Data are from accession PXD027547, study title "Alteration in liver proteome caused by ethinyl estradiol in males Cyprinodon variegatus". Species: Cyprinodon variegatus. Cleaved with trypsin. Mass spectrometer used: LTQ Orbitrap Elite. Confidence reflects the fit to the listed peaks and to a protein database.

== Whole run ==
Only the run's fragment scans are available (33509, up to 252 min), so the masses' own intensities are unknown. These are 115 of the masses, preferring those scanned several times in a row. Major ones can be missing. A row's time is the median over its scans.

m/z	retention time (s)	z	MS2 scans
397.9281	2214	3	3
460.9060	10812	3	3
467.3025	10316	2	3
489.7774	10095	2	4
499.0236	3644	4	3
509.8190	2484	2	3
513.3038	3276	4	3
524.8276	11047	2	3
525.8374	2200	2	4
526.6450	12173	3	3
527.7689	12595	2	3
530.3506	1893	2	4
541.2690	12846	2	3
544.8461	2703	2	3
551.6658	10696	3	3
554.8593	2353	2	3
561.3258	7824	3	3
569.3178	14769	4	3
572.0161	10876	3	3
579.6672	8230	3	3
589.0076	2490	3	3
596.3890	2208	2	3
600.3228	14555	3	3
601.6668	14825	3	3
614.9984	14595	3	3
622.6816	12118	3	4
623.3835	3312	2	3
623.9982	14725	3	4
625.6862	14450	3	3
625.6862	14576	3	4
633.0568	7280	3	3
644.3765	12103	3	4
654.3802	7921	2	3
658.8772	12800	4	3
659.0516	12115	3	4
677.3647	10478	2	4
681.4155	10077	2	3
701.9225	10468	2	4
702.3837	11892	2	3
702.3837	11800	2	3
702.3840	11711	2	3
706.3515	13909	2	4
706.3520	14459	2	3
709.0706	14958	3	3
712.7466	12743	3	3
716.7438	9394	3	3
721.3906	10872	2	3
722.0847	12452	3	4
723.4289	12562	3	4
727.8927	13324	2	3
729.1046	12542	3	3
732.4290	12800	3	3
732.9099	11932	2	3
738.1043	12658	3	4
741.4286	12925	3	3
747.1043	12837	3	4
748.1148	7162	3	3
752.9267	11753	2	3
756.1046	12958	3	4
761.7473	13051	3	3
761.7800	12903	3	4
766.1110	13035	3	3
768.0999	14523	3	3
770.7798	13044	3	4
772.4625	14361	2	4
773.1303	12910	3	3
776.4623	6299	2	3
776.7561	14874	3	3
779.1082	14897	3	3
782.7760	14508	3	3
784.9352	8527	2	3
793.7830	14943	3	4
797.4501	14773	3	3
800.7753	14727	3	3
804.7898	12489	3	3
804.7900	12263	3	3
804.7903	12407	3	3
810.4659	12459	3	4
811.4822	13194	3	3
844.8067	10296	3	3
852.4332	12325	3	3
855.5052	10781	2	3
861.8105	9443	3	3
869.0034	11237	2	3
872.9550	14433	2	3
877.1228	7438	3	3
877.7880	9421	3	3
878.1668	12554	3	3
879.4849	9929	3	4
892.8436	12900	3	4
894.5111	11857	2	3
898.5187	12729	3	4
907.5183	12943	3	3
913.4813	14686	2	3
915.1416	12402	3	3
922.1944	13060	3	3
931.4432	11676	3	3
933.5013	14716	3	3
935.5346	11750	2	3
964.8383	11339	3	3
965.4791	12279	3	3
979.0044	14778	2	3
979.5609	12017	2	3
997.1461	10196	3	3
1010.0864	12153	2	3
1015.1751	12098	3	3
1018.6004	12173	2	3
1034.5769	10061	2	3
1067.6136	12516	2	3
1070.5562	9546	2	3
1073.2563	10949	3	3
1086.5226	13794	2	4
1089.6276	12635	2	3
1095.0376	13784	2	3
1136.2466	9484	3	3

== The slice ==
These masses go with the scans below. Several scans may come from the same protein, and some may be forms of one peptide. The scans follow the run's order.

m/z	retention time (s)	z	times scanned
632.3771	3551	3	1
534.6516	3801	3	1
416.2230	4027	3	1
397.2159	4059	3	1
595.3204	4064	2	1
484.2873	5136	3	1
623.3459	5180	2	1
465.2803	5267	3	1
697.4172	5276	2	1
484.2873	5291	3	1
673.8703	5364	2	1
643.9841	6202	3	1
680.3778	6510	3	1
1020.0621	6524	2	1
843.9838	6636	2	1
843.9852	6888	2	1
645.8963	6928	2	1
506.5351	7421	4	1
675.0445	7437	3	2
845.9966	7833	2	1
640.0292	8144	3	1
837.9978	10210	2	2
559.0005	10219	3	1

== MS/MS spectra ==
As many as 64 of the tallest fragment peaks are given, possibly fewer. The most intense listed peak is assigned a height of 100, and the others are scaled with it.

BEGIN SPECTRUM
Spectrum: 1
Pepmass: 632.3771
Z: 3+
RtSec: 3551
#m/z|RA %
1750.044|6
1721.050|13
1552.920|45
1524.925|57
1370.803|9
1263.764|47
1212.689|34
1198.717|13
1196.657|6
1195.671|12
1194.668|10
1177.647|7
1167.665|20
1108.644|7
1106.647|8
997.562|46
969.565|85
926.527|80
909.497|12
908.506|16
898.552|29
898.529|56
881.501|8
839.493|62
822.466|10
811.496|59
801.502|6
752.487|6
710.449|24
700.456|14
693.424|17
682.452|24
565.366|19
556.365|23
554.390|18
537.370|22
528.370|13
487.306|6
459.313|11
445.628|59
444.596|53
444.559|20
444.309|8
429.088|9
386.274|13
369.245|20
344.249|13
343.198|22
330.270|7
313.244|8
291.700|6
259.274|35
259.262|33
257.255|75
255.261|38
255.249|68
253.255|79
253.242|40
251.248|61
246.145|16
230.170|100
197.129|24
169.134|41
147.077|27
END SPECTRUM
Ions assigned: 147.077 = y1 +Q; 246.145 = y2 +V; 343.198 = y3 +P; 700.456 = y4 +K[TMT6plex]; 801.502 = y5 +T; 898.552 = y6 +P; 386.274 = b1 +[TMT6plex]-R; 291.700 = b3^2 +PV; 710.449 = b4 +Q; 839.493 = b5 +E; 926.527 = b6 +S; 997.562 = b7 +A; 1195.671 = b9 +PT; 1552.920 = b10 +K[TMT6plex]; 1167.665 = y9-H2O; 565.366 = b3-NH3; 693.424 = b4-NH3; 822.466 = b5-NH3; 909.497 = b6-NH3; 1177.647 = b9-H2O; 682.452 = a4; 811.496 = a5; 898.529 = a6; 969.565 = a7; 1524.925 = a10; 554.390 = int K[TMT6plex]PV; 556.365 = int PTK[TMT6plex]; 752.487 = int PTK[TMT6plex]PV; 230.170 = cleaved tag
Ranked matches:
* [TMT6plex]-RPVQESAPTK[TMT6plex]PVQ: confident

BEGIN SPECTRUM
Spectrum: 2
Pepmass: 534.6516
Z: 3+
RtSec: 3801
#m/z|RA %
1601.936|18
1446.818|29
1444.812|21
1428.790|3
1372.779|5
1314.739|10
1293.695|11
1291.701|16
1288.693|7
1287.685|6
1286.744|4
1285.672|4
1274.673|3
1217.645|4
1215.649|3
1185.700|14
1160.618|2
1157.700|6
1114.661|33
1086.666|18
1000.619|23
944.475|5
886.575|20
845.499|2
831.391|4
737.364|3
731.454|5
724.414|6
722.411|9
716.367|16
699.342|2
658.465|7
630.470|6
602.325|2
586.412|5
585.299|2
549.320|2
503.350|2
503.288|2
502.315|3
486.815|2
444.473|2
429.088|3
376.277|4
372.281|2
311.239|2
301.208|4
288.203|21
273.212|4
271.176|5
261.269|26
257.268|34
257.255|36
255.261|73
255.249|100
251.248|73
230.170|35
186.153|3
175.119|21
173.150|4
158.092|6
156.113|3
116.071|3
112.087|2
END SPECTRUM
Ions assigned: 175.119 = y1 +R; 288.203 = y2 +L; 602.325 = y5 +NAE; 716.367 = y6 +N; 831.391 = y7 +D; 944.475 = y8 +L; 301.208 = b1 +[TMT6plex]-A; 658.465 = b2 +K[TMT6plex]; 886.575 = b4 +LD; 1000.619 = b5 +N; 1114.661 = b6 +N; 1185.700 = b7 +A; 1314.739 = b8 +E; 158.092 = y1-NH3; 271.176 = y2-NH3; 585.299 = y5-NH3; 699.342 = y6-NH3; 549.320 = b6-NH3^2; 273.212 = a1; 630.470 = a2; 1086.666 = a6; 1157.700 = a7; 1286.744 = a8; 1601.936 = precursor; 112.087 = R-NH3 immonium; 230.170 = cleaved tag
Ranked matches:
* [TMT6plex]-AK[TMT6plex]LDNNAELR: confident

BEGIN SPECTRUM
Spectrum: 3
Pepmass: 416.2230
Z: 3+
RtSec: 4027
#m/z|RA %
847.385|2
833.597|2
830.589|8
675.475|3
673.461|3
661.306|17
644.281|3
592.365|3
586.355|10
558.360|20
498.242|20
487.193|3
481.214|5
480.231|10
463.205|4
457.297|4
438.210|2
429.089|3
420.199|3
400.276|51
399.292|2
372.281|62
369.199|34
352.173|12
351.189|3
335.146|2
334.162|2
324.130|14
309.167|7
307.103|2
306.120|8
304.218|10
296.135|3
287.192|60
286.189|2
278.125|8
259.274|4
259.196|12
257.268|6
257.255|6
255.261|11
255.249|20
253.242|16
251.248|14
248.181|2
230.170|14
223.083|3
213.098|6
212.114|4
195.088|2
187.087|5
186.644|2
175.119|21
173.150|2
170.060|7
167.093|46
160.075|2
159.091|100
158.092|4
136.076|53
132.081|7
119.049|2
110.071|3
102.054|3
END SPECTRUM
Ions assigned: 175.119 = y1 +R; 369.199 = y2 +H[Carbamidomethyl]; 498.242 = y3 +E; 661.306 = y4 +Y; 847.385 = y5 +W; 287.192 = b1 +[TMT6plex]-G; 400.276 = b2 +I; 586.355 = b3 +W; 158.092 = y1-NH3; 351.189 = y2-H2O; 352.173 = y2-NH3; 480.231 = y3-H2O; 481.214 = y3-NH3; 644.281 = y4-NH3; 259.196 = a1; 372.281 = a2; 558.360 = a3; 296.135 = int EH[Carbamidomethyl]-CO; 306.120 = int EH[Carbamidomethyl]-H2O; 324.130 = int EH[Carbamidomethyl]; 487.193 = int YEH[Carbamidomethyl]; 102.054 = E immonium; 110.071 = H immonium; 136.076 = Y immonium; 159.091 = W immonium; 230.170 = cleaved tag
Ranked matches:
* [TMT6plex]-GIWYEH[Carbamidomethyl]R: likely

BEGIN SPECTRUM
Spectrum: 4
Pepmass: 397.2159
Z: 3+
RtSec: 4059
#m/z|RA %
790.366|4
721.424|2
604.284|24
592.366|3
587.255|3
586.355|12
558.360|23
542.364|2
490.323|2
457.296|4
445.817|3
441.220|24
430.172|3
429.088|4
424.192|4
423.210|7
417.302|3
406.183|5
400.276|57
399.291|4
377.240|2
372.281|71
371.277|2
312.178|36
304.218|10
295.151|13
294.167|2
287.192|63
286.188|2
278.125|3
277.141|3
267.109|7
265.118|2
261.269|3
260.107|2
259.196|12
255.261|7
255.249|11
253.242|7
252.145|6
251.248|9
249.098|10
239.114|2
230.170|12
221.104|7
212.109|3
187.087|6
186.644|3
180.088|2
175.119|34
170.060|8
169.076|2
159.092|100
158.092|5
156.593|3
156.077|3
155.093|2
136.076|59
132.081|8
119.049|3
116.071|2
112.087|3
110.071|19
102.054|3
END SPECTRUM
Ions assigned: 175.119 = y1 +R; 312.178 = y2 +H; 156.593 = y2^2; 441.220 = y3 +E; 604.284 = y4 +Y; 790.366 = y5 +W; 287.192 = b1 +[TMT6plex]-G; 400.276 = b2 +I; 586.355 = b3 +W; 158.092 = y1-NH3; 294.167 = y2-H2O; 295.151 = y2-NH3; 423.210 = y3-H2O; 424.192 = y3-NH3; 212.109 = y3-H2O^2; 587.255 = y4-NH3; 259.196 = a1; 372.281 = a2; 558.360 = a3; 239.114 = int EH-CO; 249.098 = int EH-H2O; 267.109 = int EH; 430.172 = int YEH; 102.054 = E immonium; 110.071 = H immonium; 112.087 = R-NH3 immonium; 136.076 = Y immonium; 159.092 = W immonium; 230.170 = cleaved tag
Ranked matches:
* [TMT6plex]-GIWYEHR: confident

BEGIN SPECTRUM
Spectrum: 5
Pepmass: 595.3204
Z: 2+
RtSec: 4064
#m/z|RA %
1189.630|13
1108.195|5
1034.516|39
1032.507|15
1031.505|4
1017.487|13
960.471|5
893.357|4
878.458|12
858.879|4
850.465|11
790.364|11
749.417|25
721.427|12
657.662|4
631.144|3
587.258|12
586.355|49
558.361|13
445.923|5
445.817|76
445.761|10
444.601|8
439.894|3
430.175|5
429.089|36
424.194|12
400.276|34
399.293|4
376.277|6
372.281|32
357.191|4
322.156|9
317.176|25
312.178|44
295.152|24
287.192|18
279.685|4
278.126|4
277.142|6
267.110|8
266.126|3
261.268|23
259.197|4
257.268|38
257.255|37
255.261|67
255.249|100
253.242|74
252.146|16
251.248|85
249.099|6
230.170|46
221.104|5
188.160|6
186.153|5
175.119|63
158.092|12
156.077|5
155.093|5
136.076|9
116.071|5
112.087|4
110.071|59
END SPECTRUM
The same neutral mass as scan 4, in a different charge state and at about the same time. Shared peaks include scan 4's b1, b2, b3, y1, y2 and y5.
Ions assigned: 175.119 = y1 +R; 312.178 = y2 +H; 790.364 = y5 +WYE; 287.192 = b1 +[TMT6plex]-G; 400.276 = b2 +I; 586.355 = b3 +W; 749.417 = b4 +Y; 878.458 = b5 +E; 158.092 = y1-NH3; 295.152 = y2-NH3; 424.194 = y3-NH3; 587.258 = y4-NH3; 259.197 = a1; 372.281 = a2; 558.361 = a3; 721.427 = a4; 850.465 = a5; 1189.630 = precursor; 430.175 = int YEH; 110.071 = H immonium; 112.087 = R-NH3 immonium; 136.076 = Y immonium; 230.170 = cleaved tag
Ranked matches:
* [TMT6plex]-GIWYEHR: confident

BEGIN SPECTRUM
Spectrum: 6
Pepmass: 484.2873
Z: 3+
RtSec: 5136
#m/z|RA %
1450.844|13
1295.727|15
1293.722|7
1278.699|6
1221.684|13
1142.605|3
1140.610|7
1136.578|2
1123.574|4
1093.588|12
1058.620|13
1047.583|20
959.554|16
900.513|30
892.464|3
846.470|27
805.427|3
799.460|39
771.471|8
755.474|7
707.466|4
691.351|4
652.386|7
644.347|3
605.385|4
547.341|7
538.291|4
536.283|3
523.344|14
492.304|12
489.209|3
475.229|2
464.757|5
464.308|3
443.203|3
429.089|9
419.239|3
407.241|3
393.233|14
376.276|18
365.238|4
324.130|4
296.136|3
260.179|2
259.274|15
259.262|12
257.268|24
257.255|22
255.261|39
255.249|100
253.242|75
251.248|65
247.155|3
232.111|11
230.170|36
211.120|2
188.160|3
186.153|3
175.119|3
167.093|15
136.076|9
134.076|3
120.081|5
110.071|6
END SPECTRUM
Ions assigned: 376.276 = y1 +K[TMT6plex]; 523.344 = y2 +F; 652.386 = y3 +E; 846.470 = y4 +H[Carbamidomethyl]; 959.554 = y5 +I; 1058.620 = y6 +V; 393.233 = b1 +[TMT6plex]-Y; 492.304 = b2 +V; 605.385 = b3 +I; 799.460 = b4 +H[Carbamidomethyl]; 464.757 = b5^2 +E; 538.291 = b6^2 +F; 365.238 = a1; 464.308 = a2; 771.471 = a4; 1450.844 = precursor; 407.241 = int VIH[Carbamidomethyl]; 536.283 = int VIH[Carbamidomethyl]E; 110.071 = H immonium; 120.081 = F immonium; 136.076 = Y immonium; 230.170 = cleaved tag
Ranked matches:
* [TMT6plex]-YVIH[Carbamidomethyl]EFK[TMT6plex]: probable

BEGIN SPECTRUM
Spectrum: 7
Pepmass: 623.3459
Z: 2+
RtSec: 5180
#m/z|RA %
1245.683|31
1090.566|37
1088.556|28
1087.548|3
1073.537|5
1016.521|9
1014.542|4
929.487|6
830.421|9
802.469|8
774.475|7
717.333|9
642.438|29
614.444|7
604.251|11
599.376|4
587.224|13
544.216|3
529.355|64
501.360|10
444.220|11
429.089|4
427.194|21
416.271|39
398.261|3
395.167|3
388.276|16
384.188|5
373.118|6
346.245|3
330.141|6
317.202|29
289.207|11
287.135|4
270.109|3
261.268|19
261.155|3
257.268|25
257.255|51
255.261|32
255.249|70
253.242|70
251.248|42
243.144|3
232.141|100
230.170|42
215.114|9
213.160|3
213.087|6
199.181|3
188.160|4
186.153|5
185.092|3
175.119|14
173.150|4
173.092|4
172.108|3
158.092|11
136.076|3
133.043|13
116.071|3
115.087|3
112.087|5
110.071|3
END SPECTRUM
Ions assigned: 175.119 = y1 +R; 232.141 = y2 +G; 444.220 = y4 +PD; 604.251 = y5 +C[Carbamidomethyl]; 717.333 = y6 +I; 830.421 = y7 +L; 929.487 = y8 +V; 317.202 = b1 +[TMT6plex]-S; 416.271 = b2 +V; 529.355 = b3 +L; 642.438 = b4 +I; 802.469 = b5 +C[Carbamidomethyl]; 1014.542 = b7 +PD; 158.092 = y1-NH3; 215.114 = y2-NH3; 330.141 = y3-NH3; 427.194 = y4-NH3; 587.224 = y5-NH3; 398.261 = b2-H2O; 289.207 = a1; 388.276 = a2; 501.360 = a3; 614.444 = a4; 774.475 = a5; 1245.683 = precursor; 185.092 = int PD-CO; 213.087 = int PD; 213.160 = int VL; 270.109 = int PDG; 373.118 = int C[Carbamidomethyl]PD; 112.087 = R-NH3 immonium; 133.043 = C(cam) immonium; 230.170 = cleaved tag
Ranked matches:
* [TMT6plex]-SVLIC[Carbamidomethyl]PDGR: confident

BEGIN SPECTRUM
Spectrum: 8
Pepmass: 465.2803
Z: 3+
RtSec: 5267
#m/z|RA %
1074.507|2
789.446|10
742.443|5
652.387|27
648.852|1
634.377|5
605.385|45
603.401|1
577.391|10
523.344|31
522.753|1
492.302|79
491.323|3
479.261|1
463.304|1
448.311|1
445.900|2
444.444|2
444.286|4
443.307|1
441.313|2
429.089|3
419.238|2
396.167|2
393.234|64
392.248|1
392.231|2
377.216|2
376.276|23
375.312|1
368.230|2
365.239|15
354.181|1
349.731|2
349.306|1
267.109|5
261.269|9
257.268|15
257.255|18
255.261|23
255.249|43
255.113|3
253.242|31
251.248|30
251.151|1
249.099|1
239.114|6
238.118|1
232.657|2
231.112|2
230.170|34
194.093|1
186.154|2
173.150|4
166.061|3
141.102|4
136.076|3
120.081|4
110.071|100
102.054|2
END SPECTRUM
Relative to scan 6, this peptide measures about 57.02 Da lighter. Recurring here: scan 6's b1, b2, b3, y1, y2 and y3. Moved by the same mass: that scan's b4 to 742.443, y4 to 789.446.
Ions assigned: 376.276 = y1 +K[TMT6plex]; 523.344 = y2 +F; 652.387 = y3 +E; 789.446 = y4 +H; 393.234 = b1 +[TMT6plex]-Y; 492.302 = b2 +V; 605.385 = b3 +I; 742.443 = b4 +H; 634.377 = y3-H2O; 365.239 = a1; 577.391 = a3; 239.114 = int HE-CO; 249.099 = int HE-H2O; 251.151 = int IH; 267.109 = int HE; 479.261 = int VIHE; 102.054 = E immonium; 110.071 = H immonium; 120.081 = F immonium; 136.076 = Y immonium; 230.170 = cleaved tag
Ranked matches:
* [TMT6plex]-YVIHEFK[TMT6plex]: confident

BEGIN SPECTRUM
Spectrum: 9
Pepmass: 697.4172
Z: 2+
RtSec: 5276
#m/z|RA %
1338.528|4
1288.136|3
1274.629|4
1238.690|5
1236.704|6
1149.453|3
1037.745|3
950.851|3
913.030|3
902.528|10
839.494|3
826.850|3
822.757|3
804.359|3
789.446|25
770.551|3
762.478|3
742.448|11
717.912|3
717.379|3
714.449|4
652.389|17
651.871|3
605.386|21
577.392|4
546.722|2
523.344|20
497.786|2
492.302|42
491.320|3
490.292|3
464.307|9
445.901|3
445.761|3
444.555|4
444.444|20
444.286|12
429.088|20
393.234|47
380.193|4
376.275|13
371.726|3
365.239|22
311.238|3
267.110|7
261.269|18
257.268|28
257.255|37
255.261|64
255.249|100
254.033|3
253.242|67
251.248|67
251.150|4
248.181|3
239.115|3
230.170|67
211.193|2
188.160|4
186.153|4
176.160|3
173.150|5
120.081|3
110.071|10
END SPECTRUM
Same neutral mass as scan 8, at another charge and at about the same time. The peaks in common include scan 8's b1, b2, b3, b4, y1, y2, y3 and y4.
Ions assigned: 376.275 = y1 +K[TMT6plex]; 523.344 = y2 +F; 652.389 = y3 +E; 789.446 = y4 +H; 902.528 = y5 +I; 393.234 = b1 +[TMT6plex]-Y; 492.302 = b2 +V; 605.386 = b3 +I; 742.448 = b4 +H; 371.726 = b4^2; 365.239 = a1; 464.307 = a2; 577.392 = a3; 714.449 = a4; 380.193 = int IHE; 110.071 = H immonium; 120.081 = F immonium; 230.170 = cleaved tag
Ranked matches:
* [TMT6plex]-YVIHEFK[TMT6plex]: confident

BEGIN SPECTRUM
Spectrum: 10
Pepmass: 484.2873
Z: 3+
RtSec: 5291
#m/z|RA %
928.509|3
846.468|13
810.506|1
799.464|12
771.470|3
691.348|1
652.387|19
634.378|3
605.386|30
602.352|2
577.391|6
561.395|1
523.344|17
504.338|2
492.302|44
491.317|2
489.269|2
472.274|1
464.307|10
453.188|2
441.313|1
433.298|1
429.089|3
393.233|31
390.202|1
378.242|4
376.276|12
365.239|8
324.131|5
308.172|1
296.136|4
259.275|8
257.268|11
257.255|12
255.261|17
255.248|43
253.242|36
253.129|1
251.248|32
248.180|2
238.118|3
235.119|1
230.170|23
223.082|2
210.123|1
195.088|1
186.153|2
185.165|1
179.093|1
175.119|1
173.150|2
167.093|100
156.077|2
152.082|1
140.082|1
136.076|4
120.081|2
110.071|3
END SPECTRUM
Same precursor as scan 6, but 3 min later. Recurring here: that scan's b1, b2, b3, b4, y1, y2, y3 and y4.
Ions assigned: 376.276 = y1 +K[TMT6plex]; 523.344 = y2 +F; 652.387 = y3 +E; 846.468 = y4 +H[Carbamidomethyl]; 393.233 = b1 +[TMT6plex]-Y; 492.302 = b2 +V; 605.386 = b3 +I; 799.464 = b4 +H[Carbamidomethyl]; 928.509 = b5 +E; 634.378 = y3-H2O; 365.239 = a1; 464.307 = a2; 577.391 = a3; 771.470 = a4; 110.071 = H immonium; 120.081 = F immonium; 136.076 = Y immonium; 230.170 = cleaved tag
Ranked matches:
* [TMT6plex]-YVIH[Carbamidomethyl]EFK[TMT6plex]: probable

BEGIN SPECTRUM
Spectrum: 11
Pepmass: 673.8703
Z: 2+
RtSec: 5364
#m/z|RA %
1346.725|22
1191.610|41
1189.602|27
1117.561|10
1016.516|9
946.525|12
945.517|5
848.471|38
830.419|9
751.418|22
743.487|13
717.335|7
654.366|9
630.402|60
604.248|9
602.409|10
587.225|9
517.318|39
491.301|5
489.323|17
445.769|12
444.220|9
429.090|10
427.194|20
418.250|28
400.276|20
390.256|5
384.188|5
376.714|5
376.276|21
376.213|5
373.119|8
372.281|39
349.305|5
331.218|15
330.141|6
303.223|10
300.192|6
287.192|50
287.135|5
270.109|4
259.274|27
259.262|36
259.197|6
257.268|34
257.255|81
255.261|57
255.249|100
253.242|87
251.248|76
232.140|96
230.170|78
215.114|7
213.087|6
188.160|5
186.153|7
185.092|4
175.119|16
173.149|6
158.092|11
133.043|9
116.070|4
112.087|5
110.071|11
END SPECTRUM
Relative to scan 7, the neutral mass is about 101.05 Da heavier. Recurring here: scan 7's y1, y2, y4, y5, y6 and y7. Moved by the same mass: that scan's b1 to 418.250 (b2 here), b2 to 517.318 (b3 here), b3 to 630.402 (b4 here), b4 to 743.487 (b5 here).
Ions assigned: 175.119 = y1 +R; 232.140 = y2 +G; 444.220 = y4 +PD; 604.248 = y5 +C[Carbamidomethyl]; 717.335 = y6 +I; 830.419 = y7 +L; 1016.516 = y9 +SV; 331.218 = b1 +[TMT6plex]-T; 418.250 = b2 +S; 517.318 = b3 +V; 630.402 = b4 +L; 743.487 = b5 +I; 158.092 = y1-NH3; 215.114 = y2-NH3; 330.141 = y3-NH3; 427.194 = y4-NH3; 587.225 = y5-NH3; 303.223 = a1; 390.256 = a2; 489.323 = a3; 602.409 = a4; 1346.725 = precursor; 270.109 = int PDG; 300.192 = int SVL; 373.119 = int C[Carbamidomethyl]PD; 112.087 = R-NH3 immonium; 133.043 = C(cam) immonium; 230.170 = cleaved tag
Ranked matches:
* [TMT6plex]-TSVLIC[Carbamidomethyl]PDGR: confident

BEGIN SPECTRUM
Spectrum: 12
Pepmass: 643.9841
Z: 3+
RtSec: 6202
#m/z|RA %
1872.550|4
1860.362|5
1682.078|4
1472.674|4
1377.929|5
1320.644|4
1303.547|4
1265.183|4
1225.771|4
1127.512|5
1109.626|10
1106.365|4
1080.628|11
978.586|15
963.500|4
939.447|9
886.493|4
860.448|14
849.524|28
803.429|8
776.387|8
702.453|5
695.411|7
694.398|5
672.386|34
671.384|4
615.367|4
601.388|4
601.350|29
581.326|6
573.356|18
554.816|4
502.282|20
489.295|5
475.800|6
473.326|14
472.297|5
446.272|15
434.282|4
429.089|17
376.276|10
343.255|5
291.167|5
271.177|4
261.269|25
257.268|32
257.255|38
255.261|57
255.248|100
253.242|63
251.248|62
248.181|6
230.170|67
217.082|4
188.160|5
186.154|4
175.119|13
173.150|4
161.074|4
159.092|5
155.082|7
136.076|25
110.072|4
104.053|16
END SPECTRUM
Ions assigned: 175.119 = y1 +R; 446.272 = y4 +ASI; 776.387 = y7 +NTD; 939.447 = y8 +Y; 1127.512 = y10 +GM; 502.282 = b4; 601.350 = b5 +V; 672.386 = b6 +A; 803.429 = b7 +M; 860.448 = b8 +G; 271.177 = y2-NH3; 573.356 = a5; 104.053 = M immonium; 136.076 = Y immonium; 230.170 = cleaved tag
Ranked matches:
* [TMT6plex]-GTGGVAMGMYNTDASIR: confident

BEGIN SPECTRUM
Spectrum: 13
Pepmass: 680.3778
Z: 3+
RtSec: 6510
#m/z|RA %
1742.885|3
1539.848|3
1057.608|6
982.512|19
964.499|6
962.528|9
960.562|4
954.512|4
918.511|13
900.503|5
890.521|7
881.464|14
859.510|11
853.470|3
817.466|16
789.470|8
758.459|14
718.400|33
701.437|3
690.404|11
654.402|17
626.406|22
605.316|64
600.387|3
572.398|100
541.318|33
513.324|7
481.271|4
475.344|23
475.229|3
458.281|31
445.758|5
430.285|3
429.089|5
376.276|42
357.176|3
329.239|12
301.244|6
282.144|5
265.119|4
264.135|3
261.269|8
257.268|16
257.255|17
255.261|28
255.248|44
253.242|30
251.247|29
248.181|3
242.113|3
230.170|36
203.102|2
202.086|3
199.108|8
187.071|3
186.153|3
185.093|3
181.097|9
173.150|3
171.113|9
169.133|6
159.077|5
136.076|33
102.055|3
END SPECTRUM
Ions assigned: 376.276 = y1 +K[TMT6plex]; 475.344 = y2 +V; 572.398 = y3 +P; 701.437 = y4 +E; 758.459 = y5 +G; 859.510 = y6 +T; 960.562 = y7 +T; 1057.608 = y8 +P; 329.239 = b1 +[TMT6plex]-V; 458.281 = b2 +E; 605.316 = b3 +M[Oxidation]; 718.400 = b4 +I; 881.464 = b5 +Y; 982.512 = b6 +T; 541.318 = b3-CH4SO; 654.402 = b4-CH4SO; 817.466 = b5-CH4SO; 918.511 = b6-CH4SO; 964.499 = b6-H2O; 301.244 = a1; 430.285 = a2; 690.404 = a4; 853.470 = a5; 954.512 = a6; 159.077 = int TG; 171.113 = int TP-CO; 181.097 = int TP-H2O; 185.093 = int TT-H2O; 187.071 = int GE; 199.108 = int TP; 203.102 = int TT; 265.119 = int YT; 357.176 = int PTTG; 102.055 = E immonium; 136.076 = Y immonium; 230.170 = cleaved tag
Ranked matches:
* [TMT6plex]-VEM[Oxidation]IYTPTTGEPVK[TMT6plex]: confident

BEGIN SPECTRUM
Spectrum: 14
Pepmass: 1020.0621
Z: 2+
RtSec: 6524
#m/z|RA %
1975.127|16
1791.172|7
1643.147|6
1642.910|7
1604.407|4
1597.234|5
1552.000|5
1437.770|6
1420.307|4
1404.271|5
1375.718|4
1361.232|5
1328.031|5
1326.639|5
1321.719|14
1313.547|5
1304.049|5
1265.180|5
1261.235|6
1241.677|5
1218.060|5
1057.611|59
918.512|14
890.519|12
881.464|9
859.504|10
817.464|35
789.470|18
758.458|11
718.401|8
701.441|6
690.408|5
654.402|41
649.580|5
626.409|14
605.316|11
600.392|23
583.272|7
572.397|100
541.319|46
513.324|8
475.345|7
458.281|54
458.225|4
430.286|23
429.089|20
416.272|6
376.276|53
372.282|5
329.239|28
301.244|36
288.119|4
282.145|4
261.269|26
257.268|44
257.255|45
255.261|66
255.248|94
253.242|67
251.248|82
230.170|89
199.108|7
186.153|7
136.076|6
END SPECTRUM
The same neutral mass as scan 13, in a different charge state and at about the same time. The peaks in common include that scan's b5, y1, y2, y3, y4, y5, y6 and y8.
Ions assigned: 376.276 = y1 +K[TMT6plex]; 475.345 = y2 +V; 572.397 = y3 +P; 701.441 = y4 +E; 758.458 = y5 +G; 859.504 = y6 +T; 1057.611 = y8 +PT; 1321.719 = y10 +YT; 329.239 = b1 +[TMT6plex]-V; 458.281 = b2 +E; 605.316 = b3 +M[Oxidation]; 718.401 = b4 +I; 881.464 = b5 +Y; 541.319 = b3-CH4SO; 654.402 = b4-CH4SO; 817.464 = b5-CH4SO; 918.512 = b6-CH4SO; 301.244 = a1; 430.286 = a2; 690.408 = a4; 288.119 = int TGE; 583.272 = int PTTGEP; 136.076 = Y immonium; 230.170 = cleaved tag
Ranked matches:
* [TMT6plex]-VEM[Oxidation]IYTPTTGEPVK[TMT6plex]: confident

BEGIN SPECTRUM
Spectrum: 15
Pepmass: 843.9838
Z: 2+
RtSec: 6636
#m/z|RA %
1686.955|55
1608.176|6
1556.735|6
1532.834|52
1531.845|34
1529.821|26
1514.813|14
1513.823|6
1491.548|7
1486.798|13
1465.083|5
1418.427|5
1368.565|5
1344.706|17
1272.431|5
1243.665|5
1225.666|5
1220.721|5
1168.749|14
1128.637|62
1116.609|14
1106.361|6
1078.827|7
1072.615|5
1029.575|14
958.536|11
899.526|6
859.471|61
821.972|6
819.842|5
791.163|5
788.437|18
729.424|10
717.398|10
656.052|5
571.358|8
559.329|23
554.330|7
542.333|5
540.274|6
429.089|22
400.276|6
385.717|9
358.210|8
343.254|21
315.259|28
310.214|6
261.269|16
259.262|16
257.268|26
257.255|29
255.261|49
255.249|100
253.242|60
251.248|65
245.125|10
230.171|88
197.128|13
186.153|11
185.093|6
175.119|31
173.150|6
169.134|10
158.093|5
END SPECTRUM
Ions assigned: 175.119 = y1 +R; 571.358 = y5; 729.424 = y7 +AS; 899.526 = y9 +AV; 1128.637 = y12 +GTA; 1243.665 = y13 +N[Deamidated]; 1344.706 = y14 +T; 343.254 = b1 +[TMT6plex]-L; 559.329 = b3 +TN[Deamidated]; 717.398 = b5 +GT; 788.437 = b6 +A; 859.471 = b7 +A; 958.536 = b8 +V; 1029.575 = b9 +A; 1116.609 = b10 +S; 158.093 = y1-NH3; 245.125 = y2-NH3; 358.210 = y3-NH3; 554.330 = y5-NH3; 315.259 = a1; 1686.955 = precursor; 310.214 = int PVL; 230.171 = cleaved tag
Ranked matches:
* [TMT6plex]-LTN[Deamidated]GTAAVASPVLSR: confident

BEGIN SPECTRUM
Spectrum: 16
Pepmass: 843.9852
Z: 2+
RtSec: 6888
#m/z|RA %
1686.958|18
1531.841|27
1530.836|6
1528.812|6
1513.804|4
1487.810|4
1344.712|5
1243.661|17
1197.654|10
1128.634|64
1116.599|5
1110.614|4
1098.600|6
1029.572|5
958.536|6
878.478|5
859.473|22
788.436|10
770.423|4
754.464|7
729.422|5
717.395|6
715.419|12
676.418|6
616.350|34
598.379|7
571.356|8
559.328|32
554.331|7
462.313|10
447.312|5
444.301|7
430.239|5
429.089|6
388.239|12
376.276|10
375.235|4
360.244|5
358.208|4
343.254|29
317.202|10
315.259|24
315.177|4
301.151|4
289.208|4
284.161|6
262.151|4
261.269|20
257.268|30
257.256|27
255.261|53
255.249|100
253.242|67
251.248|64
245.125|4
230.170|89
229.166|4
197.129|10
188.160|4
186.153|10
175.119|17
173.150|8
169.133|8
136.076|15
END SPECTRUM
Same precursor as scan 15, but 4 min later. Shared peaks include scan 15's b9, b10, y1, y5, y7, y12, y13 and y14.
Ions assigned: 175.119 = y1 +R; 262.151 = y2 +S; 375.235 = y3 +L; 571.356 = y5 +PV; 729.422 = y7 +AS; 1128.634 = y12; 1243.661 = y13 +N[Deamidated]; 1344.712 = y14 +T; 343.254 = b1 +[TMT6plex]-L; 444.301 = b2 +T; 559.328 = b3 +N[Deamidated]; 616.350 = b4 +G; 717.395 = b5 +T; 788.436 = b6 +A; 859.473 = b7 +A; 958.536 = b8 +V; 1029.572 = b9 +A; 1116.599 = b10 +S; 245.125 = y2-NH3; 358.208 = y3-NH3; 554.331 = y5-NH3; 1110.614 = y12-H2O; 770.423 = b6-H2O; 1098.600 = b10-H2O; 315.259 = a1; 1686.958 = precursor; 284.161 = int SPV; 301.151 = int GTAA; 230.170 = cleaved tag
Ranked matches:
* [TMT6plex]-LTN[Deamidated]GTAAVASPVLSR: confident

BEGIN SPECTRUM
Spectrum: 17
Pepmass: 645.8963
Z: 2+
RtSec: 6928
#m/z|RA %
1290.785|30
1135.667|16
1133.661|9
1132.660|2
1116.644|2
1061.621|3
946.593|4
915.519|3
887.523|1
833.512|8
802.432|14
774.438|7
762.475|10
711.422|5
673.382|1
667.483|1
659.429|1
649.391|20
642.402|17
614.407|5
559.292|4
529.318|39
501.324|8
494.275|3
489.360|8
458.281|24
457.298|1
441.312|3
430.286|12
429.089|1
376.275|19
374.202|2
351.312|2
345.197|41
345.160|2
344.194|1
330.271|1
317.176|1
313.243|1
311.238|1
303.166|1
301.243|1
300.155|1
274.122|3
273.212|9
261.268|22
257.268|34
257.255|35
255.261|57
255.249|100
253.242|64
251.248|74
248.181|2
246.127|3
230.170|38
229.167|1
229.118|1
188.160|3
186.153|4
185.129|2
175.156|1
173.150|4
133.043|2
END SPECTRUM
Ions assigned: 376.275 = y1 +K[TMT6plex]; 489.360 = y2 +I; 649.391 = y3 +C[Carbamidomethyl]; 762.475 = y4 +I; 833.512 = y5 +A; 946.593 = y6 +L; 345.197 = b1 +[TMT6plex]-D; 458.281 = b2 +L; 529.318 = b3 +A; 642.402 = b4 +I; 802.432 = b5 +C[Carbamidomethyl]; 915.519 = b6 +I; 430.286 = a2; 501.324 = a3; 614.407 = a4; 774.438 = a5; 887.523 = a6; 1290.785 = precursor; 345.160 = int AIC[Carbamidomethyl]; 133.043 = C(cam) immonium; 230.170 = cleaved tag
Ranked matches:
* [TMT6plex]-DLAIC[Carbamidomethyl]IK[TMT6plex]: confident

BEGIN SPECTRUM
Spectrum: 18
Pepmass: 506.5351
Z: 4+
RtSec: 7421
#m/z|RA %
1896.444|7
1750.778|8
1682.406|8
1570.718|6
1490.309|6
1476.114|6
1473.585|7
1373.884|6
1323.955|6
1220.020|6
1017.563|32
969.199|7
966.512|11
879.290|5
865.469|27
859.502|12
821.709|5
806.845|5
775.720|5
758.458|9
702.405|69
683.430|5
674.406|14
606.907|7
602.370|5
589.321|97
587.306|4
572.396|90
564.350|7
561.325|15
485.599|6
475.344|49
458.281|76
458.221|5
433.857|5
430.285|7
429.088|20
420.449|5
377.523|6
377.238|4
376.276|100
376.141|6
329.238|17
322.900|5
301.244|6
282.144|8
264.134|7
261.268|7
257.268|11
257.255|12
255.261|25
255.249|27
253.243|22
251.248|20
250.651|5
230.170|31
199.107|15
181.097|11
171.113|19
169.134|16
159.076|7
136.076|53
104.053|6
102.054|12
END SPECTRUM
Against scan 14, the neutral mass is about 16.00 Da lighter. Shared peaks include that scan's b1, b2, y1, y2, y3, y5 and y6. Shifted by that mass: scan 14's b3 to 589.321, b4 to 702.405, b5 to 865.469.
Ions assigned: 376.276 = y1 +K[TMT6plex]; 475.344 = y2 +V; 572.396 = y3 +P; 758.458 = y5 +GE; 859.502 = y6 +T; 329.238 = b1 +[TMT6plex]-V; 458.281 = b2 +E; 589.321 = b3 +M; 702.405 = b4 +I; 865.469 = b5 +Y; 966.512 = b6 +T; 683.430 = y4-H2O; 301.244 = a1; 430.285 = a2; 561.325 = a3; 674.406 = a4; 159.076 = int TG; 171.113 = int TP-CO; 181.097 = int TP-H2O; 199.107 = int TP; 102.054 = E immonium; 104.053 = M immonium; 136.076 = Y immonium; 230.170 = cleaved tag
Ranked matches:
* [TMT6plex]-VEMIYTPTTGEPVK[TMT6plex]: confident

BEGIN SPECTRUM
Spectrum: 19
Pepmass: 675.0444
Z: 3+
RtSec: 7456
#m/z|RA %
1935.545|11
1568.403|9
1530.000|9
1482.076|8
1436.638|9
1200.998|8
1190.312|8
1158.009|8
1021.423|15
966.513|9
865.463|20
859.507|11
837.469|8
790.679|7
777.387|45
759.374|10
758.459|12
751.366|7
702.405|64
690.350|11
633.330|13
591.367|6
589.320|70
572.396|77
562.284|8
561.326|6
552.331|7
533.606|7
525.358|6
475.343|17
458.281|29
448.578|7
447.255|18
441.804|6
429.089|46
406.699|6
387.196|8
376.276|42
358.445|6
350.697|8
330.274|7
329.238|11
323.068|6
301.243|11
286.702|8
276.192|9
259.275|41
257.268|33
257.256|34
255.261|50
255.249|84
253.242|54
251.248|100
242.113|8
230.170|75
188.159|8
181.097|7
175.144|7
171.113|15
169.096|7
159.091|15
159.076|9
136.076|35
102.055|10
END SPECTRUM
Same neutral mass as scan 18, at another charge. The peaks in common include that scan's b4, b5, b6, y1, y2, y3, y5 and y6.
Ions assigned: 376.276 = y1 +K[TMT6plex]; 475.343 = y2 +V; 572.396 = y3 +P; 286.702 = y3^2; 758.459 = y5 +GE; 859.507 = y6 +T; 329.238 = b1 +[TMT6plex]-V; 458.281 = b2 +E; 589.320 = b3 +M; 702.405 = b4 +I; 865.463 = b5 +Y; 966.513 = b6 +T; 301.243 = a1; 561.326 = a3; 837.469 = a5; 102.055 = E immonium; 136.076 = Y immonium; 230.170 = cleaved tag
Ranked matches:
* [TMT6plex]-VEMIYTPTTGEPVK[TMT6plex]: confident

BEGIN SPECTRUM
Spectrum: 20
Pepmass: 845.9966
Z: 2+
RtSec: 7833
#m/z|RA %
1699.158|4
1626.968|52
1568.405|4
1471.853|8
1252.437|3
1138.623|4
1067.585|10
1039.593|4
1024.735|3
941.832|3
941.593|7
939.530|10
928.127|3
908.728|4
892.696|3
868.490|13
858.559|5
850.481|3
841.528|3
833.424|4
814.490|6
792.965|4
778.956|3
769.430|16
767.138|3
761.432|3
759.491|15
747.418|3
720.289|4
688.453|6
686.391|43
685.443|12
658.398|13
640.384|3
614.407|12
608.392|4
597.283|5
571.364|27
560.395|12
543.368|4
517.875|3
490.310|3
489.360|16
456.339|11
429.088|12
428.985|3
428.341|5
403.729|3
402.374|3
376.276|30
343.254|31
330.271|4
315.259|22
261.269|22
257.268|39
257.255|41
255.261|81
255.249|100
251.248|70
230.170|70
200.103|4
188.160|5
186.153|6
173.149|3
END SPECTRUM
Ions assigned: 376.276 = y1 +K[TMT6plex]; 489.360 = y2 +L; 560.395 = y3 +A; 688.453 = y4 +Q; 759.491 = y5 +A; 858.559 = y6 +V; 343.254 = b1 +[TMT6plex]-L; 456.339 = b2 +I; 571.364 = b3 +D; 686.391 = b4 +D; 833.424 = b5 +M[Oxidation]; 841.528 = y6-NH3; 941.593 = y7-CH4SO; 769.430 = b5-CH4SO; 868.490 = b6-CH4SO; 939.530 = b7-CH4SO; 1067.585 = b8-CH4SO; 1138.623 = b9-CH4SO; 315.259 = a1; 428.341 = a2; 543.368 = a3; 658.398 = a4; 230.170 = cleaved tag
Ranked matches:
* [TMT6plex]-LIDDM[Oxidation]VAQALK[TMT6plex]: confident

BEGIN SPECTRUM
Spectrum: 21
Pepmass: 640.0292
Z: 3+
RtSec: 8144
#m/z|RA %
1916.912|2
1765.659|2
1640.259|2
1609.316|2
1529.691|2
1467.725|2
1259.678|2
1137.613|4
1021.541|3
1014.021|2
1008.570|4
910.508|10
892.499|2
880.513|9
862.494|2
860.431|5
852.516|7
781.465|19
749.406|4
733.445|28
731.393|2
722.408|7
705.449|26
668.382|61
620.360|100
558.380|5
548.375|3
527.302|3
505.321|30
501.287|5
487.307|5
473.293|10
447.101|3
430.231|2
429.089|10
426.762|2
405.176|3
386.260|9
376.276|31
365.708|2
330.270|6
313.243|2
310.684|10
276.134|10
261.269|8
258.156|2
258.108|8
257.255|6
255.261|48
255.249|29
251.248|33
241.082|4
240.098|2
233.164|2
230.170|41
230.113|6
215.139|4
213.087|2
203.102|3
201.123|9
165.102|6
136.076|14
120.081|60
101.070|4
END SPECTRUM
Ions assigned: 376.276 = y1 +K[TMT6plex]; 505.321 = y2 +E; 668.382 = y3 +Y; 781.465 = y4 +I; 910.508 = y5 +E; 620.360 = b3 +FK[TMT6plex]D; 310.684 = b3^2; 733.445 = b4 +I; 880.513 = b5 +F; 1008.570 = b6 +Q; 1137.613 = b7 +E; 487.307 = y2-H2O; 892.499 = y5-H2O; 1021.541 = y6-NH3; 862.494 = b5-H2O; 705.449 = a4; 852.516 = a5; 230.113 = int QE-CO; 240.098 = int QE-H2O; 258.108 = int QE; 276.134 = int FQ; 405.176 = int FQE; 473.293 = int K[TMT6plex]D; 101.070 = Q immonium; 120.081 = F immonium; 136.076 = Y immonium; 230.170 = cleaved tag
Ranked matches:
* FK[TMT6plex]DIFQEIYEK[TMT6plex]: confident

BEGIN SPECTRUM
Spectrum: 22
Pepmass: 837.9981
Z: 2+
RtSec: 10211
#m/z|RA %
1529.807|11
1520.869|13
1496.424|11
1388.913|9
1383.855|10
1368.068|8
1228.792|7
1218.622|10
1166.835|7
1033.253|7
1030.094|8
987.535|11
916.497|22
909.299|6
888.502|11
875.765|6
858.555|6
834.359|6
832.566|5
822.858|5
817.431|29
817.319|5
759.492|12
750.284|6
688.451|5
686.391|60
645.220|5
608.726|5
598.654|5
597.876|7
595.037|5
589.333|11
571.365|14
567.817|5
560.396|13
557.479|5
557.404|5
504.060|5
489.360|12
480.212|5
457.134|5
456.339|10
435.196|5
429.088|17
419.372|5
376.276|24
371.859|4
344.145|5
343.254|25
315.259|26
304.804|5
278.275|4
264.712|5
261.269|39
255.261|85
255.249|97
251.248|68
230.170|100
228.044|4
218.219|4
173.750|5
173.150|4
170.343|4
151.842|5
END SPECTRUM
Relative to scan 20, the neutral mass is about 16.00 Da lighter. Recurring here: that scan's b3, b4, y1, y2, y3, y4, y5 and y6. Shifted by that mass: that scan's b5 to 817.431.
Ions assigned: 376.276 = y1 +K[TMT6plex]; 489.360 = y2 +L; 560.396 = y3 +A; 688.451 = y4 +Q; 759.492 = y5 +A; 858.555 = y6 +V; 343.254 = b1 +[TMT6plex]-L; 456.339 = b2 +I; 571.365 = b3 +D; 686.391 = b4 +D; 817.431 = b5 +M; 916.497 = b6 +V; 987.535 = b7 +A; 315.259 = a1; 888.502 = a6; 344.145 = int IDD; 230.170 = cleaved tag
Ranked matches:
* [TMT6plex]-LIDDMVAQALK[TMT6plex]: confident

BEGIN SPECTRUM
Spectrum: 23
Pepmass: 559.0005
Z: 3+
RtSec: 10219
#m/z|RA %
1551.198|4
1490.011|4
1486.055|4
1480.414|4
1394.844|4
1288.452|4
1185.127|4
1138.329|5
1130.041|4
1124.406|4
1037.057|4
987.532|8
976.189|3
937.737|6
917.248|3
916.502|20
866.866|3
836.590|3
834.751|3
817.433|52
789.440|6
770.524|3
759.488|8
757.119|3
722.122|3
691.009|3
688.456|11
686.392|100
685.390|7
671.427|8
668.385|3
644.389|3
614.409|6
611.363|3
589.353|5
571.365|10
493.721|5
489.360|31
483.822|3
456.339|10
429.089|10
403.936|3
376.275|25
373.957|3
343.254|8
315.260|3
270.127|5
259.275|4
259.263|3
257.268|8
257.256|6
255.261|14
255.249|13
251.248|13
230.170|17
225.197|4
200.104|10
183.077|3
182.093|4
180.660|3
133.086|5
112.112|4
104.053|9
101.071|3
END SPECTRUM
Same neutral mass as scan 22, in a different charge state and at about the same time. Recurring here: that scan's b4, b5, b6, b7, y1, y2, y4 and y5.
Ions assigned: 376.275 = y1 +K[TMT6plex]; 489.360 = y2 +L; 688.456 = y4 +QA; 759.488 = y5 +A; 343.254 = b1 +[TMT6plex]-L; 456.339 = b2 +I; 571.365 = b3 +D; 686.392 = b4 +D; 817.433 = b5 +M; 916.502 = b6 +V; 987.532 = b7 +A; 671.427 = y4-NH3; 668.385 = b4-H2O; 315.260 = a1; 789.440 = a5; 200.104 = int AQ; 101.071 = Q immonium; 104.053 = M immonium; 230.170 = cleaved tag
Ranked matches:
* [TMT6plex]-LIDDMVAQALK[TMT6plex]: confident

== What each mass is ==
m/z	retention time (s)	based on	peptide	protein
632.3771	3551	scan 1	[TMT6plex]-RPVQESAPTK[TMT6plex]PVQ	Drebrin 1 (A0A3Q2G3L2)
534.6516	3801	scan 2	[TMT6plex]-AK[TMT6plex]LDNNAELR	Isocitrate dehydrogenase [NADP] (A0A3Q2C9H4)
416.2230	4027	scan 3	[TMT6plex]-GIWYEH[Carbamidomethyl]R (uncertain)	Isocitrate dehydrogenase [NADP] (A0A3Q2C9H4), if the peptide is right
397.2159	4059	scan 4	[TMT6plex]-GIWYEHR	Isocitrate dehydrogenase [NADP] (A0A3Q2C9H4)
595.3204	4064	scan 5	[TMT6plex]-GIWYEHR	Isocitrate dehydrogenase [NADP] (A0A3Q2C9H4)
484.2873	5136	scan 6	[TMT6plex]-YVIH[Carbamidomethyl]EFK[TMT6plex]	Isocitrate dehydrogenase [NADP] (A0A3Q2C9H4)
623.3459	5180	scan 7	[TMT6plex]-SVLIC[Carbamidomethyl]PDGR	Isocitrate dehydrogenase [NADP] (A0A3Q2C9H4)
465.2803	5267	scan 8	[TMT6plex]-YVIHEFK[TMT6plex]	Isocitrate dehydrogenase [NADP] (A0A3Q2C9H4)
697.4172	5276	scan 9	[TMT6plex]-YVIHEFK[TMT6plex]	Isocitrate dehydrogenase [NADP] (A0A3Q2C9H4)
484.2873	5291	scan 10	[TMT6plex]-YVIH[Carbamidomethyl]EFK[TMT6plex]	Isocitrate dehydrogenase [NADP] (A0A3Q2C9H4)
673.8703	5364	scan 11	[TMT6plex]-TSVLIC[Carbamidomethyl]PDGR	Isocitrate dehydrogenase [NADP] (A0A3Q2C9H4)
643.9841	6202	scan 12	[TMT6plex]-GTGGVAMGMYNTDASIR	Isocitrate dehydrogenase [NADP] (A0A3Q2C9H4)
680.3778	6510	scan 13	[TMT6plex]-VEM[Oxidation]IYTPTTGEPVK[TMT6plex]	Isocitrate dehydrogenase [NADP] (A0A3Q2C9H4)
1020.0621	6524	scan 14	[TMT6plex]-VEM[Oxidation]IYTPTTGEPVK[TMT6plex]	Isocitrate dehydrogenase [NADP] (A0A3Q2C9H4)
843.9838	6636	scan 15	[TMT6plex]-LTN[Deamidated]GTAAVASPVLSR	Drebrin 1 (A0A3Q2G3L2)
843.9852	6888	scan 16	[TMT6plex]-LTN[Deamidated]GTAAVASPVLSR	Drebrin 1 (A0A3Q2G3L2)
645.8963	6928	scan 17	[TMT6plex]-DLAIC[Carbamidomethyl]IK[TMT6plex]	Isocitrate dehydrogenase [NADP] (A0A3Q2C9H4)
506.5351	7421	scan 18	[TMT6plex]-VEMIYTPTTGEPVK[TMT6plex]	Isocitrate dehydrogenase [NADP] (A0A3Q2C9H4)
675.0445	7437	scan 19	[TMT6plex]-VEMIYTPTTGEPVK[TMT6plex]	Isocitrate dehydrogenase [NADP] (A0A3Q2C9H4)
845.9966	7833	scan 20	[TMT6plex]-LIDDM[Oxidation]VAQALK[TMT6plex]	Isocitrate dehydrogenase [NADP] (A0A3Q2C9H4)
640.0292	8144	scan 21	FK[TMT6plex]DIFQEIYEK[TMT6plex]	Isocitrate dehydrogenase [NADP] (A0A3Q2C9H4)
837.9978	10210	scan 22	[TMT6plex]-LIDDMVAQALK[TMT6plex]	Isocitrate dehydrogenase [NADP] (A0A3Q2C9H4)
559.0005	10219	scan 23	[TMT6plex]-LIDDMVAQALK[TMT6plex]	Isocitrate dehydrogenase [NADP] (A0A3Q2C9H4)

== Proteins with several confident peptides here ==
- Scans 1, 15 and 16: 2 peptides of Drebrin 1 (A0A3Q2G3L2). These scans cover residues 70-84 and 301-313 of its 507 residues.
- Scans 2, 4, 5, 6, 7, 8, 9, 10, 11, 12, 13, 14, 17, 18, 19, 20, 21, 22 and 23: 10 peptides of Isocitrate dehydrogenase [NADP] (A0A3Q2C9H4). These scans cover residues 152-189, 222-232, 242-259, 291-300, 343-352 and 374-380 of its 414 residues. Scan 3 may belong here too.